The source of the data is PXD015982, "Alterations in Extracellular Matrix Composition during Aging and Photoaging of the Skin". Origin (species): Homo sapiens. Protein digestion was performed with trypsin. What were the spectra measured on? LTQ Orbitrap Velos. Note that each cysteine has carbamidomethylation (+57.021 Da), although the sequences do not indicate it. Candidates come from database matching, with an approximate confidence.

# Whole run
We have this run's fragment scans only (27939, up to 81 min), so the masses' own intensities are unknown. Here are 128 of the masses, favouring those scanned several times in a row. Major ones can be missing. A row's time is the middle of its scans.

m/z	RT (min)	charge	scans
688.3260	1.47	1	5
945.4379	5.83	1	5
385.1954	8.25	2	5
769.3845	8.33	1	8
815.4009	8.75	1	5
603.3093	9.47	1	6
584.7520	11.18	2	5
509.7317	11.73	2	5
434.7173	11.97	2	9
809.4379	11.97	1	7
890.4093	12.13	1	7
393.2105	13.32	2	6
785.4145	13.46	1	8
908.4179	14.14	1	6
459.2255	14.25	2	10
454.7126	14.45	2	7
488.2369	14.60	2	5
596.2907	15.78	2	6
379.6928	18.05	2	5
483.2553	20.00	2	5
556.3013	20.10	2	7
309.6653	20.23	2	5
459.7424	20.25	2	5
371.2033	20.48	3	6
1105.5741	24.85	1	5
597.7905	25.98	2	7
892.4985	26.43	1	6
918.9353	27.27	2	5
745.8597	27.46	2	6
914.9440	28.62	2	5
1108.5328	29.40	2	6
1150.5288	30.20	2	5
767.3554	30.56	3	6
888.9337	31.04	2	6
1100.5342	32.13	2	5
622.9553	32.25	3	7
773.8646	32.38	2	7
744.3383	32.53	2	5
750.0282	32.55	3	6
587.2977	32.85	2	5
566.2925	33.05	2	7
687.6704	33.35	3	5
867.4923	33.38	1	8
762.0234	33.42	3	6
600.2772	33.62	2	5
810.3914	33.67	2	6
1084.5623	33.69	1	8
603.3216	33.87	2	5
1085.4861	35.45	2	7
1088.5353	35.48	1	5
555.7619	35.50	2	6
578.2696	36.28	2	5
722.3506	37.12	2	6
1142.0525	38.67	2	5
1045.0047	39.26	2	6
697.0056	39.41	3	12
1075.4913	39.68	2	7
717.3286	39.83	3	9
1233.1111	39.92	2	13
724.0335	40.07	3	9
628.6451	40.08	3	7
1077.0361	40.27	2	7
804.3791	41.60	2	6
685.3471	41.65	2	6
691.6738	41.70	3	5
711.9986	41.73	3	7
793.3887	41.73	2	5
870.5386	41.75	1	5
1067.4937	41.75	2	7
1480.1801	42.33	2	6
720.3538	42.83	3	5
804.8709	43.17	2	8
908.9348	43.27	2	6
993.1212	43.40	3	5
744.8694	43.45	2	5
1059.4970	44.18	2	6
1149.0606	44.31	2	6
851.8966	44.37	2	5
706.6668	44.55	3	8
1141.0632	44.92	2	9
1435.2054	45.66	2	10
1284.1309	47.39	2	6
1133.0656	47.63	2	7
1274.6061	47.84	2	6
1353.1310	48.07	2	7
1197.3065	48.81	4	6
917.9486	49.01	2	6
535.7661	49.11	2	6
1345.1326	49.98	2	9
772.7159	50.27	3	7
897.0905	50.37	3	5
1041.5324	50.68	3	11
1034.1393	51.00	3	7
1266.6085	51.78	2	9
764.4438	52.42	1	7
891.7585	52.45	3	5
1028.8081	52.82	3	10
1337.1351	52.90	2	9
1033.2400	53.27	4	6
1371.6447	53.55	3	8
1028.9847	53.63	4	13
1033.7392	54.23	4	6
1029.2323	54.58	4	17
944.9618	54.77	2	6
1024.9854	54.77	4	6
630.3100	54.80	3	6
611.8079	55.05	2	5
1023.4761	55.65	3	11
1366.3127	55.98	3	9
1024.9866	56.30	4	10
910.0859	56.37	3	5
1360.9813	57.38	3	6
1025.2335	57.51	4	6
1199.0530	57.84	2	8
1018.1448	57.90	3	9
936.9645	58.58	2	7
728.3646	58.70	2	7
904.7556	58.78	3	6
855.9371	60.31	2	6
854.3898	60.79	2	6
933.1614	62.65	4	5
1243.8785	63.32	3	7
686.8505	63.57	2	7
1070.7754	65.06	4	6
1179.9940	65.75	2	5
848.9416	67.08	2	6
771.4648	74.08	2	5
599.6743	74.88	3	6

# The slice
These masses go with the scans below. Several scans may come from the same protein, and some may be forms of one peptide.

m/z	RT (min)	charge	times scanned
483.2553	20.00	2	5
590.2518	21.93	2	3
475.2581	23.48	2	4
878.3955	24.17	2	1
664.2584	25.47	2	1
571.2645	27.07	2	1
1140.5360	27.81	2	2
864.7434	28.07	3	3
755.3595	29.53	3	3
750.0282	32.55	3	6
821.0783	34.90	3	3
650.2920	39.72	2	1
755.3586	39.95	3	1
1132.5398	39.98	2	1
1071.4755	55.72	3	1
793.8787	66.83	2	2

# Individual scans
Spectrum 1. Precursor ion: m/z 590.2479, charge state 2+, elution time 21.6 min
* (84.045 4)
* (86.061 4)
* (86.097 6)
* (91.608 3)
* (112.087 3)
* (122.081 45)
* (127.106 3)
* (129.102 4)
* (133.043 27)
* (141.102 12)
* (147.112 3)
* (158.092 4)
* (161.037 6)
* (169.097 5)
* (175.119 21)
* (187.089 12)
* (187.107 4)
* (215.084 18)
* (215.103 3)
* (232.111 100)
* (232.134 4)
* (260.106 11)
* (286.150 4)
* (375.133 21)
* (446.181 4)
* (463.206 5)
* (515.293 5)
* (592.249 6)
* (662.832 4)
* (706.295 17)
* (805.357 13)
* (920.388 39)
Annotated peaks:
mz,ion
175.119,y1 +R
463.206,y3 +CQ
592.249,y4 +E
706.295,y5 +N
805.357,y6 +V
920.388,y7 +D
260.106,b2 +CV
375.133,b3 +D
158.092,y1-NH3
286.150,y2-NH3
446.181,y3-NH3
133.043,a1
232.111,a2
187.107,int VD-CO
215.103,int VD
84.045,immonium E-H2O
112.087,immonium R-NH3
Interpretation: CVDVNECQR
Confidence: 0.99
Protein: Fibulin-1 (FBLN1, P23142)

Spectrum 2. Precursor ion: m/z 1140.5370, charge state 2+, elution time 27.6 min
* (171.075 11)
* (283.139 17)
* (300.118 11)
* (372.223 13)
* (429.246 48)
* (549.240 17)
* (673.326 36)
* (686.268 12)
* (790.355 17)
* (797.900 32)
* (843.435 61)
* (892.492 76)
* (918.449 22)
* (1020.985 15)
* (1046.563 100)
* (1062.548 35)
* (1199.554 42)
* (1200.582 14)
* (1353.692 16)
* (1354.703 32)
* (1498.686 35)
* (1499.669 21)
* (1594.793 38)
Annotated peaks:
mz,ion
372.223,y4
429.246,y5 +G
892.492,y10
1046.563,y12 +PG
1353.692,y15 +P(ox)GH
1594.793,y18 +P(ox)GA
797.900,y18++
918.449,y21++ +P(ox)GA
686.268,b8
171.075,int P(ox)G
283.139,int GPAG
549.240,int P(ox)GAP(ox)GH
Interpretation: GENGSP(ox)GAP(ox)GAP(ox)GHPGPP(ox)GPVGPAGK
Confidence: 0.30
Protein: Collagen alpha-1(III) chain (COL3A1, P02461), if the peptide is right

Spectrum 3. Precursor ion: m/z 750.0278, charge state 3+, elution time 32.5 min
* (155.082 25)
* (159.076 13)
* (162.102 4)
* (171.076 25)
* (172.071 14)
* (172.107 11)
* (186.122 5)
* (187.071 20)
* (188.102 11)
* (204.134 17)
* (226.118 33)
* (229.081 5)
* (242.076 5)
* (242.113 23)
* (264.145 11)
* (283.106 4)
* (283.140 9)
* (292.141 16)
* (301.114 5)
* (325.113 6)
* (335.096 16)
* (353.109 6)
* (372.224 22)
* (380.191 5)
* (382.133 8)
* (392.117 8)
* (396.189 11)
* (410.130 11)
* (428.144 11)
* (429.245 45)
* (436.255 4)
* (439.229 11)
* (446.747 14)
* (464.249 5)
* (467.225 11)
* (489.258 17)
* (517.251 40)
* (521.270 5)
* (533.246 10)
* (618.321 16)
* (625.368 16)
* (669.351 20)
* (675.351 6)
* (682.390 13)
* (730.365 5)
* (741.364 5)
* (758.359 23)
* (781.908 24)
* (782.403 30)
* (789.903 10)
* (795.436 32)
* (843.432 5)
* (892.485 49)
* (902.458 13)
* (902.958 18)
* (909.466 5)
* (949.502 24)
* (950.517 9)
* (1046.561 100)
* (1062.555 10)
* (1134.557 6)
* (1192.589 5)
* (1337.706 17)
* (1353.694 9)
Annotated peaks:
mz,ion
204.134,y2 +GK
372.224,y4 +PA
429.245,y5 +G
625.368,y7 +PV
682.390,y8 +G
795.436,y9 +P(ox)
892.485,y10 +P
446.747,y10++
949.502,y11 +G
1046.561,y12 +P
1337.706,y15 +PGH
669.351,y15++
781.908,y18++ +PGA
902.458,y21++ +P(ox)GA
187.071,b2 +GE
301.114,b3 +N
186.122,y2-H2O
283.106,b3-H2O
428.144,b5-NH3
159.076,a2
155.082,int PG
171.076,int P(ox)G
172.071,int NG
226.118,int GAP
242.113,int P(ox)GA
283.140,int GAPG
292.141,int PGH
380.191,int PGAPG
396.189,int P(ox)GAPG
464.249,int PP(ox)GPV
467.225,int P(ox)GAPGA
517.251,int PGAPGH
521.270,int PP(ox)GPVG
782.403,y18++ iso1
902.958,y21++ iso1
Interpretation: GENGSP(ox)GAPGAPGHPGPP(ox)GPVGPAGK
Confidence: 0.45
Alternative assignments: GENGSPGAP(ox)GAPGHPGPP(ox)GPVGPAGK [0.25]
The doubt is over which residue is modified.
Protein: Collagen alpha-1(III) chain (COL3A1, P02461), if the peptide is right

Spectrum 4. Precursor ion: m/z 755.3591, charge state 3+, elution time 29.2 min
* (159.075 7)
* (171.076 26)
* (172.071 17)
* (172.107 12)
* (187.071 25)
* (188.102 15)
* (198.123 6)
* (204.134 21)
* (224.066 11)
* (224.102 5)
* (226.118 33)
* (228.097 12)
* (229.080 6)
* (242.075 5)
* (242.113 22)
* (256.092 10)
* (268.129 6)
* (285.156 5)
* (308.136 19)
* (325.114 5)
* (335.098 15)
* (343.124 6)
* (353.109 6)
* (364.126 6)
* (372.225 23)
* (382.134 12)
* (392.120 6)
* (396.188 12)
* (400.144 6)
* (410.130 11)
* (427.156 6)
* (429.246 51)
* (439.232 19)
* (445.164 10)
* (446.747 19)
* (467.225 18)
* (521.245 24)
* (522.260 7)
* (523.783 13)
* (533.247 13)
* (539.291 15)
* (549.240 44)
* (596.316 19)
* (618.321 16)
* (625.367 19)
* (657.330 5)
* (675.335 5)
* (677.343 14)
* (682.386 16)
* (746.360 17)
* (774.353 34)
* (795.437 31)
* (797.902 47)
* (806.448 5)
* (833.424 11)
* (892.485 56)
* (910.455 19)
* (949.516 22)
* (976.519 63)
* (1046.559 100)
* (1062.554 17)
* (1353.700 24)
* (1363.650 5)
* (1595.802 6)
Annotated peaks:
mz,ion
204.134,y2 +GK
372.225,y4 +PA
429.246,y5 +G
625.367,y7 +PV
682.386,y8 +G
795.437,y9 +P(ox)
892.485,y10 +P
446.747,y10++
949.516,y11 +G
1046.559,y12 +P
523.783,y12++
1353.700,y15 +P(ox)GH
677.343,y15++
797.902,y18++ +P(ox)GA
833.424,y19++ +A
910.455,y21++ +PG
187.071,b2 +GE
445.164,b5 +NGS
427.156,b5-H2O
159.075,a2
171.076,int P(ox)G
172.071,int NG
224.102,int GSP-H2O
226.118,int PGA
242.113,int GSP
268.129,int GPP(ox)
308.136,int P(ox)GH
396.188,int PGAP(ox)G
467.225,int PGAP(ox)GA
549.240,int P(ox)GAP(ox)GH
Interpretation: GENGSPGAP(ox)GAP(ox)GHPGPP(ox)GPVGPAGK
Confidence: 0.70
Protein: Collagen alpha-1(III) chain (COL3A1, P02461), if the peptide is right

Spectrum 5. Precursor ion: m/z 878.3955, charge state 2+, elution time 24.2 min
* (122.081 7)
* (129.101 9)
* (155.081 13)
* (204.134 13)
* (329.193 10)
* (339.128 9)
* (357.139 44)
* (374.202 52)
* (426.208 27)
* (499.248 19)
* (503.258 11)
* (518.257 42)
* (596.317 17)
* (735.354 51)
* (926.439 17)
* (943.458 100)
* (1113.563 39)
Annotated peaks:
mz,ion
204.134,y2 +GK
374.202,y4 +P(ox)G
518.257,y6 +GS
943.458,y10
1113.563,y12 +GL
735.354,y16++
129.101,y1-H2O
926.439,y10-NH3
155.081,int PG
357.139,int PGSD
426.208,int PGRD
Interpretation: DGNPGSDGLPGRDGSP(ox)GGK
Confidence: 0.40
Protein: Collagen alpha-1(III) chain (COL3A1, P02461), if the peptide is right

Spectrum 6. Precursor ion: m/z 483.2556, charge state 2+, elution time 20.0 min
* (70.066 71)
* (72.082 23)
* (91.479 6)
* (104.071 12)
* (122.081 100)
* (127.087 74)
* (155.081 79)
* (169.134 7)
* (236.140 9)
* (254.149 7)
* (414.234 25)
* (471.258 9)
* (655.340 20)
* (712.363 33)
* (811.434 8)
Annotated peaks:
mz,ion
414.234,y4
471.258,y5 +G
655.340,y7 +PS
712.363,y8 +G
811.434,y9 +V
155.081,b2 +GP
254.149,b3 +V
236.140,b3-H2O
127.087,a2
70.066,immonium P
72.082,immonium V
Interpretation: GPVGPSGPP(ox)GK
Confidence: 0.70
Protein: Collagen alpha-1(III) chain (COL3A1, P02461), if the peptide is right

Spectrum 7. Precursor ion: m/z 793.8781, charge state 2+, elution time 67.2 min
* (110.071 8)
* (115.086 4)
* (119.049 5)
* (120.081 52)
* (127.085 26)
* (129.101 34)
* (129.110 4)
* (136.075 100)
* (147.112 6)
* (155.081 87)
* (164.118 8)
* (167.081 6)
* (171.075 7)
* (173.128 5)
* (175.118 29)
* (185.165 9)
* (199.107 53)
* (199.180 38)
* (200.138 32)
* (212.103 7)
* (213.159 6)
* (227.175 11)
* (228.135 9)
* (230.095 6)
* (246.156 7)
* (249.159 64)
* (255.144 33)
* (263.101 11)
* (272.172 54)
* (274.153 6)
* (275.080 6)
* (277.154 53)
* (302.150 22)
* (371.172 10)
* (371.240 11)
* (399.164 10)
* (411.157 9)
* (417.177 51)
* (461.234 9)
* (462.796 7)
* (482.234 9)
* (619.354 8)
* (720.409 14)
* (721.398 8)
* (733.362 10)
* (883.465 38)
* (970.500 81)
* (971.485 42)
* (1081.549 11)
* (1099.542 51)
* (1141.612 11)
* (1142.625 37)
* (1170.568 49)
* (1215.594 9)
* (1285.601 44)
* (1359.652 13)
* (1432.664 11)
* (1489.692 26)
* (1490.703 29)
Annotated peaks:
mz,ion
175.118,y1 +R
272.172,y2 +P
371.240,y3 +V
619.354,y5 +FT
720.409,y6 +T
883.465,y7 +Y
970.500,y8 +S
1099.542,y9 +E
1170.568,y10 +A
1285.601,y11 +D
1432.664,y12 +F
1489.692,y13 +G
155.081,b2 +PG
302.150,b3 +F
417.177,b4 +D
255.144,y2-NH3
399.164,b4-H2O
127.085,a2
274.153,a3
263.101,int FD
120.081,immonium F
136.075,immonium Y
1490.703,y13 iso1
Interpretation: PGFDAESYTFTVPR
Confidence: 0.99
Protein: Cadherin-1 (CDH1, P12830)

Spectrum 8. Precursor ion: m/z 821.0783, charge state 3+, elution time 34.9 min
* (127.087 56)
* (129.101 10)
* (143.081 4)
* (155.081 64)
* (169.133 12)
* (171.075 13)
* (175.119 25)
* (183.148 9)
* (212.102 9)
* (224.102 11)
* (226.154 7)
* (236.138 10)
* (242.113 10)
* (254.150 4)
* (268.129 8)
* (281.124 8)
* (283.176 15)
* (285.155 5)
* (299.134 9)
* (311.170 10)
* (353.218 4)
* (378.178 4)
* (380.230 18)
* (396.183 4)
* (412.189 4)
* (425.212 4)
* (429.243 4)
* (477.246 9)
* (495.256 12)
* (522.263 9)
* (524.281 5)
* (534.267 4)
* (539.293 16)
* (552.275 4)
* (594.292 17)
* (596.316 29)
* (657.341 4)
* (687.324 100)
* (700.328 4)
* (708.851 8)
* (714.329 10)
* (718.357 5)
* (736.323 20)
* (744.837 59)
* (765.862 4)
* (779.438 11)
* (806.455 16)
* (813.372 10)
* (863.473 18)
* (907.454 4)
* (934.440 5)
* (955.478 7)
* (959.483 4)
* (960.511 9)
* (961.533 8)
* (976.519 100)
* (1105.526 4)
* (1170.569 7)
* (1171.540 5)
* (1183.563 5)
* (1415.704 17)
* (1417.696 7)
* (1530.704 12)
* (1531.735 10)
Annotated peaks:
mz,ion
175.119,y1 +R
539.293,y5
596.316,y6 +G
806.455,y8 +PI
863.473,y9 +G
976.519,y10 +P(ox)
1415.704,y15
765.862,y16++ +D
955.478,y20++
155.081,b2 +GP
254.150,b3 +V
311.170,b4 +G
495.256,b6 +PS
552.275,b7 +G
425.212,y4-NH3
522.263,y5-NH3
236.138,b3-H2O
477.246,b6-H2O
534.267,b7-H2O
594.292,b14-NH3++
127.087,a2
226.154,a3
283.176,a4
524.281,a7
143.081,int P(ox)G-CO
171.075,int P(ox)G
224.102,int GPS-H2O
242.113,int GPS
268.129,int P(ox)GP
299.134,int GPSG
380.230,int PPGK
Interpretation: GPVGPSGPPGKDGTSGHP(ox)GPIGPP(ox)GPR
Confidence: 0.70
Protein: Collagen alpha-1(III) chain (COL3A1, P02461), if the peptide is right

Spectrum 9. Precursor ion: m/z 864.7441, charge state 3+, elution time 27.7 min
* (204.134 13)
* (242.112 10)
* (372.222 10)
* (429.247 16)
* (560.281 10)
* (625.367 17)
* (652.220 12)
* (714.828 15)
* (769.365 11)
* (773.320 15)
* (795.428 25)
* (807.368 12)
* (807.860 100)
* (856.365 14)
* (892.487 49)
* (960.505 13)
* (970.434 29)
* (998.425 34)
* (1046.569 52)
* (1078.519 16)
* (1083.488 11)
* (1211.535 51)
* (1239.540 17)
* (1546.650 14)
Annotated peaks:
mz,ion
204.134,y2 +GK
372.222,y4 +PA
429.247,y5 +G
625.367,y7 +PV
795.428,y9 +P(ox)G
892.487,y10 +P
1046.569,y12 +PG
773.320,b8
998.425,b11 +PGA
1239.540,b14 +P(ox)GA
1546.650,b17 +P(ox)GH
970.434,a11
1211.535,a14
242.112,int GSP
Interpretation: GDRGENGSPGAP(ox)GAP(ox)GHPGPP(ox)GPVGPAGK
Confidence: 0.35
Protein: Collagen alpha-1(III) chain (COL3A1, P02461), if the peptide is right

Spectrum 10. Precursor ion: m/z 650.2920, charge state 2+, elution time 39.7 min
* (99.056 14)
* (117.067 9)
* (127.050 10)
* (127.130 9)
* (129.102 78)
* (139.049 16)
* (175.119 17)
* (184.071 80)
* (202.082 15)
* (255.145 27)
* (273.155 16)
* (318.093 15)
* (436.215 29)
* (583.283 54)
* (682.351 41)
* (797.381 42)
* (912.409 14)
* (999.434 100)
Annotated peaks:
mz,ion
175.119,y1 +R
436.215,y4 +SSS
583.283,y5 +F
682.351,y6 +V
797.381,y7 +D
912.409,y8 +D
999.434,y9 +S
202.082,b3 +GSG
127.050,b2-H2O
184.071,b3-H2O
117.067,a2
318.093,int SDD
Interpretation: GSGVSDDVFSSSR
Confidence: 0.99
Protein: Desmoplakin (DSP, P15924)

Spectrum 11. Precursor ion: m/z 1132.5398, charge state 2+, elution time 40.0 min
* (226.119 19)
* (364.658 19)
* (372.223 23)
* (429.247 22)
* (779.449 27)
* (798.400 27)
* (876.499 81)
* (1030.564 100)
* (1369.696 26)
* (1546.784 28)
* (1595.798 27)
Annotated peaks:
mz,ion
372.223,y4
429.247,y5 +G
779.449,y9
876.499,y10 +P
1030.564,y12 +PG
226.119,int GPA
Interpretation: GENGSP(ox)GAP(ox)GAP(ox)GHPGPPGPVGPAGK
Confidence: 0.30
Protein: Collagen alpha-1(III) chain (COL3A1, P02461), if the peptide is right

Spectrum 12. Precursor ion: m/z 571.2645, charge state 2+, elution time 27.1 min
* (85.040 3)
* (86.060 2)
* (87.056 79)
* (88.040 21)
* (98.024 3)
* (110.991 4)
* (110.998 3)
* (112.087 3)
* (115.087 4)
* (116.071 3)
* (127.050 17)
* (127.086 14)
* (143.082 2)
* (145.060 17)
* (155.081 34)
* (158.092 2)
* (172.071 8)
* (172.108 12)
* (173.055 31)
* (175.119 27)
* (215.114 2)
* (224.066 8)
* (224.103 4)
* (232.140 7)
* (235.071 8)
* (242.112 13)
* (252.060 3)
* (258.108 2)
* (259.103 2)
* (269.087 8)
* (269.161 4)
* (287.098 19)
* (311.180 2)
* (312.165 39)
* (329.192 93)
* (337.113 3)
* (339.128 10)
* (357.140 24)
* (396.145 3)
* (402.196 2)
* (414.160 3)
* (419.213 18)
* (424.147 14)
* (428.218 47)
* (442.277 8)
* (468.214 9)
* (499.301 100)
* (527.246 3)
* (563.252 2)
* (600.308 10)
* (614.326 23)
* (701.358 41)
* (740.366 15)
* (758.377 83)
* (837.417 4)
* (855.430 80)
Annotated peaks:
mz,ion
175.119,y1 +R
232.140,y2 +G
329.192,y3 +P
442.277,y4 +L
499.301,y5 +G
614.326,y6 +D
701.358,y7 +S
758.377,y8 +G
855.430,y9 +P
428.218,y9++
173.055,b2 +DG
287.098,b3 +N
158.092,y1-NH3
215.114,y2-NH3
311.180,y3-H2O
312.165,y3-NH3
740.366,y8-H2O
837.417,y9-H2O
419.213,y9-H2O++
269.087,b3-H2O
424.147,b5-NH3
88.040,a1
145.060,a2
259.103,a3
127.086,int PG-CO
155.081,int PG
172.071,int GN
224.103,int PGS-H2O
242.112,int PGS
357.140,int PGSD
414.160,int PGSDG
527.246,int PGSDGL
87.056,immonium N
112.087,immonium R-NH3
Interpretation: DGNPGSDGLPGR
Confidence: 0.99
Protein: Collagen alpha-1(III) chain (COL3A1, P02461)

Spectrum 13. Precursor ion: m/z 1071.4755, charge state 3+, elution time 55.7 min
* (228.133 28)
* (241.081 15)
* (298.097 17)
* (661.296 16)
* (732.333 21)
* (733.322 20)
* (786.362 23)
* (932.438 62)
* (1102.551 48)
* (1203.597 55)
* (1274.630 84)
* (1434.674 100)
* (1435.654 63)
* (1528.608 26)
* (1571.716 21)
Annotated peaks:
mz,ion
661.296,y5
732.333,y6 +A
932.438,y8 +SL
1102.551,y10 +GI
1203.597,y11 +T
1274.630,y12 +A
1434.674,y13 +C
1571.716,y14 +H
786.362,y14++
228.133,b2 +VQ
1528.608,b12
298.097,int CH
Interpretation: VQEQCCHSQLEELHCATGISLANEQDR
Confidence: 0.90
Protein: Fibulin-1 (FBLN1, P23142)

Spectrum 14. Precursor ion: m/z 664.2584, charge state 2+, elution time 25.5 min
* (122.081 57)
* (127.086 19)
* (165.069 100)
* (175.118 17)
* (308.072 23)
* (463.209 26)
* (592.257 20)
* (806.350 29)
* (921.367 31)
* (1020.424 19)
Against scan 1, the neutral mass is about 148.02 Da heavier. The peaks in common include that scan's y1, y3 and y4.
Annotated peaks:
mz,ion
175.118,y1 +R
463.209,y3 +CQ
592.257,y4 +E
806.350,y6 +VN(deam)
921.367,y7 +D
1020.424,y8 +V
308.072,b2 +M(ox)C
Interpretation: M(ox)CVDVN(deam)ECQR
Confidence: 0.95
Protein: Fibulin-1 (FBLN1, P23142)

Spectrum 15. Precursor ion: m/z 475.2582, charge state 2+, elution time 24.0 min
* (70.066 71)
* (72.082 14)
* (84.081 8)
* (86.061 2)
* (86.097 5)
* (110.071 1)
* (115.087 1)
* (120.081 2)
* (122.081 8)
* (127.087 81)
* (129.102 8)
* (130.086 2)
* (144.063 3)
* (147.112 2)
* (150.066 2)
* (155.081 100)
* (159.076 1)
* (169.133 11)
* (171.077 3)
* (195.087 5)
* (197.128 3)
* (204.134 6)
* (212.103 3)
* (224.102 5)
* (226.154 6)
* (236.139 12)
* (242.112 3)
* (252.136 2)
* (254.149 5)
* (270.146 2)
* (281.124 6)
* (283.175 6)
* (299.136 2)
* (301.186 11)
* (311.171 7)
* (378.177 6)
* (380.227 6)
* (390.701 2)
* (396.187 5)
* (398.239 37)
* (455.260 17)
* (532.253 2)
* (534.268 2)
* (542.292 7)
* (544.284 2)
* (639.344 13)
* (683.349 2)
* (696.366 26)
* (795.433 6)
Annotated peaks:
mz,ion
147.112,y1 +K
204.134,y2 +G
301.186,y3 +P
398.239,y4 +P
455.260,y5 +G
542.292,y6 +S
639.344,y7 +P
696.366,y8 +G
795.433,y9 +V
155.081,b2 +GP
254.149,b3 +V
311.171,b4 +G
129.102,y1-H2O
130.086,y1-NH3
283.175,y3-H2O
380.227,y4-H2O
236.139,b3-H2O
534.268,b7-H2O
127.087,a2
226.154,a3
169.133,int PV-CO
197.128,int PV
224.102,int GPS-H2O
242.112,int GPS
252.136,int GPP
299.136,int GPSG
70.066,immonium P
72.082,immonium V
84.081,immonium K-NH3
Interpretation: GPVGPSGPPGK
Confidence: 0.99
Protein: Collagen alpha-1(III) chain (COL3A1, P02461)

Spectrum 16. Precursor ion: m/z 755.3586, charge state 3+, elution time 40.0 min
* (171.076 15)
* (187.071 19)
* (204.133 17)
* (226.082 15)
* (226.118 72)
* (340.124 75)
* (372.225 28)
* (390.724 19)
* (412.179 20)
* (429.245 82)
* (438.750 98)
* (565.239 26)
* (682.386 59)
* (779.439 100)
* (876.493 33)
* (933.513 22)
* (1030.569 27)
Annotated peaks:
mz,ion
204.133,y2 +GK
372.225,y4 +PA
429.245,y5 +G
682.386,y8 +GPV
779.439,y9 +P
876.493,y10 +P
438.750,y10++
933.513,y11 +G
1030.569,y12 +P
187.071,b2 +GE
340.124,b4-H2O
171.076,int P(ox)G
226.118,int GPA
412.179,int P(ox)GAP(ox)G
Interpretation: GENGSP(ox)GAP(ox)GAP(ox)GHPGPPGPVGPAGK
Confidence: 0.30
Protein: Collagen alpha-1(III) chain (COL3A1, P02461), if the peptide is right

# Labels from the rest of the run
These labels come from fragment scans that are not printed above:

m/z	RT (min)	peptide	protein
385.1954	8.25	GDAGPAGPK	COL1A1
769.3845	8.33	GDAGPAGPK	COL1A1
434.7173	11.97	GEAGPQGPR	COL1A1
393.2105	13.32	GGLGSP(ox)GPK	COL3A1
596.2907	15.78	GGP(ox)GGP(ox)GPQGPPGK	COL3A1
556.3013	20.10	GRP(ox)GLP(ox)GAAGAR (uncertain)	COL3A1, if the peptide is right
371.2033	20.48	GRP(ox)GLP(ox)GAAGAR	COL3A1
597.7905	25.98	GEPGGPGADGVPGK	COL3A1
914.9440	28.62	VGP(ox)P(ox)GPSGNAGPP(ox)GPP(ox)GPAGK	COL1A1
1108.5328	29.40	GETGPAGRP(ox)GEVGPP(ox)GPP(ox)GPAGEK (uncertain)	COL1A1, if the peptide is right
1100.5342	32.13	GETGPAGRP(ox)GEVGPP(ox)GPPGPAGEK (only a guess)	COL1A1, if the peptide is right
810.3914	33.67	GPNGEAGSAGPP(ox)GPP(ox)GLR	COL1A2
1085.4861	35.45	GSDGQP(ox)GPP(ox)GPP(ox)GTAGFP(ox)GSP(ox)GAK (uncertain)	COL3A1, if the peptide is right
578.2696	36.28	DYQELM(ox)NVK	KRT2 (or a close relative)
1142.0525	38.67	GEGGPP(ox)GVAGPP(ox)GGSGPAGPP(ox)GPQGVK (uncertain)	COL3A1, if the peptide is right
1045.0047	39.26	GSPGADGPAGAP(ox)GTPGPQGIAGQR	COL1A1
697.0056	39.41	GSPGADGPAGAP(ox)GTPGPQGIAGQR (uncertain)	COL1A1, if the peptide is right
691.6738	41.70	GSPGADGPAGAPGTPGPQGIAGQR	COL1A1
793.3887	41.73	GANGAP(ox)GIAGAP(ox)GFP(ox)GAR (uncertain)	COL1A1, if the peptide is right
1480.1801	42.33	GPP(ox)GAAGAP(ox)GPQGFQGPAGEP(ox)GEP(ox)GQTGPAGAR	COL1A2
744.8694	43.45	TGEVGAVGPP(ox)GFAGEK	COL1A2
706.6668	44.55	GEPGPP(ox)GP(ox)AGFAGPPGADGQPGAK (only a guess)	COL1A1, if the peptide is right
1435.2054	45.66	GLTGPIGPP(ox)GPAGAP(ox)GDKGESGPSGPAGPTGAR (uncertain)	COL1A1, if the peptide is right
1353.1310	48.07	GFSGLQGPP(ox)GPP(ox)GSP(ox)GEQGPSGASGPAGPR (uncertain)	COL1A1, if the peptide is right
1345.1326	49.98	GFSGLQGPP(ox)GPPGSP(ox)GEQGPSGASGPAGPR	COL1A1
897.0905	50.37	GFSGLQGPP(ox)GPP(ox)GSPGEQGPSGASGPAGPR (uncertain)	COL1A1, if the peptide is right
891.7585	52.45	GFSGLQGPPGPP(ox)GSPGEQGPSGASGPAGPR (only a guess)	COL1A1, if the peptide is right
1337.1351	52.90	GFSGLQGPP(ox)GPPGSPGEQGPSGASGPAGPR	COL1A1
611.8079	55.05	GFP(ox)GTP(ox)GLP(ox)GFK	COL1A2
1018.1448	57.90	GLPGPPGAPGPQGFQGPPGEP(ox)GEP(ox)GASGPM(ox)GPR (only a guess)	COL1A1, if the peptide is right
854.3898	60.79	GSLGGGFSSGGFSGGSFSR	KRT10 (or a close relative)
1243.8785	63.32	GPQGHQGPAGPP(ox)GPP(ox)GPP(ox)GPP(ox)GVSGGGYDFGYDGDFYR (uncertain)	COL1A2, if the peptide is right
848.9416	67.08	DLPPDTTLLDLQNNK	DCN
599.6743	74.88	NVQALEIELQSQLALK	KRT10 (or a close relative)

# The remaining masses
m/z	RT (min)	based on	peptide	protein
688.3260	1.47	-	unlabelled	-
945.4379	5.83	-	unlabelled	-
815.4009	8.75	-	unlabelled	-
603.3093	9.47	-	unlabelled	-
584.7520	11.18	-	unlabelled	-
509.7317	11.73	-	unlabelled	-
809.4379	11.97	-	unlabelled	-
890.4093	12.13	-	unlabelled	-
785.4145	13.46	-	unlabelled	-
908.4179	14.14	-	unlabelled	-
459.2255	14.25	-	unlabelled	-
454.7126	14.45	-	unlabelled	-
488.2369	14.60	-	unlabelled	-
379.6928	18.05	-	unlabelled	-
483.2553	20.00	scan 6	GPVGPSGPP(ox)GK (uncertain)	COL3A1, if the peptide is right
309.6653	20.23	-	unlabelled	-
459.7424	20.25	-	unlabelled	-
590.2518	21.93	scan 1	CVDVNECQR	FBLN1
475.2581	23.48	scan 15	GPVGPSGPPGK	COL3A1
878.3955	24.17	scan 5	DGNPGSDGLPGRDGSP(ox)GGK (only a guess)	COL3A1, if the peptide is right
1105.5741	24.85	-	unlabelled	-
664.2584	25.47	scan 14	M(ox)CVDVN(deam)ECQR	FBLN1
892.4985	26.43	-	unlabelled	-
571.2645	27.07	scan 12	DGNPGSDGLPGR	COL3A1
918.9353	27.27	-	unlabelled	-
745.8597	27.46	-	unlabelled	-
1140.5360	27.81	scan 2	GENGSP(ox)GAP(ox)GAP(ox)GHPGPP(ox)GPVGPAGK (only a guess)	COL3A1, if the peptide is right
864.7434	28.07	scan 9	GDRGENGSPGAP(ox)GAP(ox)GHPGPP(ox)GPVGPAGK (only a guess)	COL3A1, if the peptide is right
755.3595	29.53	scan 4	GENGSPGAP(ox)GAP(ox)GHPGPP(ox)GPVGPAGK (uncertain)	COL3A1, if the peptide is right
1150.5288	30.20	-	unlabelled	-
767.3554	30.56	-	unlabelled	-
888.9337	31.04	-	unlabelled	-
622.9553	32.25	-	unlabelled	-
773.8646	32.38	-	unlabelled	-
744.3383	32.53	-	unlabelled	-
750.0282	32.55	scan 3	GENGSP(ox)GAPGAPGHPGPP(ox)GPVGPAGK (only a guess)	COL3A1, if the peptide is right
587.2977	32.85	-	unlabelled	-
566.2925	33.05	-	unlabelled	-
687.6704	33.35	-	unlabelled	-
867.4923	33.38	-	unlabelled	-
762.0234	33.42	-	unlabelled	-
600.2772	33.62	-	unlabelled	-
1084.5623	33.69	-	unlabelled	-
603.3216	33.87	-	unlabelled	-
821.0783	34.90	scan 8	GPVGPSGPPGKDGTSGHP(ox)GPIGPP(ox)GPR (uncertain)	COL3A1, if the peptide is right
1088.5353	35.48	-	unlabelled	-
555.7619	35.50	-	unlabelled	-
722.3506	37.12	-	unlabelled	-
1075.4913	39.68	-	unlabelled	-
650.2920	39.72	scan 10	GSGVSDDVFSSSR	DSP
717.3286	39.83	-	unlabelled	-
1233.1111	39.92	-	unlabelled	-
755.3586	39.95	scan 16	GENGSP(ox)GAP(ox)GAP(ox)GHPGPPGPVGPAGK (only a guess)	COL3A1, if the peptide is right
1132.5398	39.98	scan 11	GENGSP(ox)GAP(ox)GAP(ox)GHPGPPGPVGPAGK (only a guess)	COL3A1, if the peptide is right
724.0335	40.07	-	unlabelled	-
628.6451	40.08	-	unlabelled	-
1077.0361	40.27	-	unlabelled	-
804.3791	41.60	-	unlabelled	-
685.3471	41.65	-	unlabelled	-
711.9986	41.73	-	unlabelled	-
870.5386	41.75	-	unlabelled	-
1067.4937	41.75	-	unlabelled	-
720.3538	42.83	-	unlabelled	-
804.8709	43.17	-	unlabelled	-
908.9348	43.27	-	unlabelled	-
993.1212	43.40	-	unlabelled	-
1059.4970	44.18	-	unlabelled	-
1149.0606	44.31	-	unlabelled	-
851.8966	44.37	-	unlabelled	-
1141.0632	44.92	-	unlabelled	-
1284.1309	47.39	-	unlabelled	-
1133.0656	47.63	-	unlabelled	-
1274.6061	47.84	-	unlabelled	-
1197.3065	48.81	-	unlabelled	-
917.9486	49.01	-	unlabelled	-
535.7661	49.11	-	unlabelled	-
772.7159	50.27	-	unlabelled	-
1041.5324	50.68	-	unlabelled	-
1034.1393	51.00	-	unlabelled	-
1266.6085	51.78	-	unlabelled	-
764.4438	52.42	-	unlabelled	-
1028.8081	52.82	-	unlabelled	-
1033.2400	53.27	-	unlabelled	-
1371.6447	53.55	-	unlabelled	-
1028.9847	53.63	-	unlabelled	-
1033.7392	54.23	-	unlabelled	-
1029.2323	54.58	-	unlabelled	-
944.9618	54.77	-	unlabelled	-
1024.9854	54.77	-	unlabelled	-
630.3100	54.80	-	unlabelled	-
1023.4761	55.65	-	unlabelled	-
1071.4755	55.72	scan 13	VQEQCCHSQLEELHCATGISLANEQDR	FBLN1
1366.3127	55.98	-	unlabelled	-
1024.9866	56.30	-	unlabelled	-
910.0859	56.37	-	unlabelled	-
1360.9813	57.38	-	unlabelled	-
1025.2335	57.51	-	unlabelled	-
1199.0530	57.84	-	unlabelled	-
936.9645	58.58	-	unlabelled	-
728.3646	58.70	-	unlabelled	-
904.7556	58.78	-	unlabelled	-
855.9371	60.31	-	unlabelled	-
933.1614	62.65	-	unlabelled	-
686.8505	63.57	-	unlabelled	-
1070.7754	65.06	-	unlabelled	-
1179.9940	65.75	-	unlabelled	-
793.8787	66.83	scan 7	PGFDAESYTFTVPR	CDH1
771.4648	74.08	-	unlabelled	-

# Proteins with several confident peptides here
- Scans 1, 13 and 14: 3 peptides of Fibulin-1 (FBLN1, P23142). These scans cover residues 64-90 and 396-405 of its 703 residues.
- Scans 12 and 15: 2 peptides of Collagen alpha-1(III) chain (COL3A1, P02461). These scans cover residues 1013-1024 and 1140-1150 of its 1466 residues. Scans 2, 3, 4, 5, 6, 8, 9, 11 and 16 may belong here too.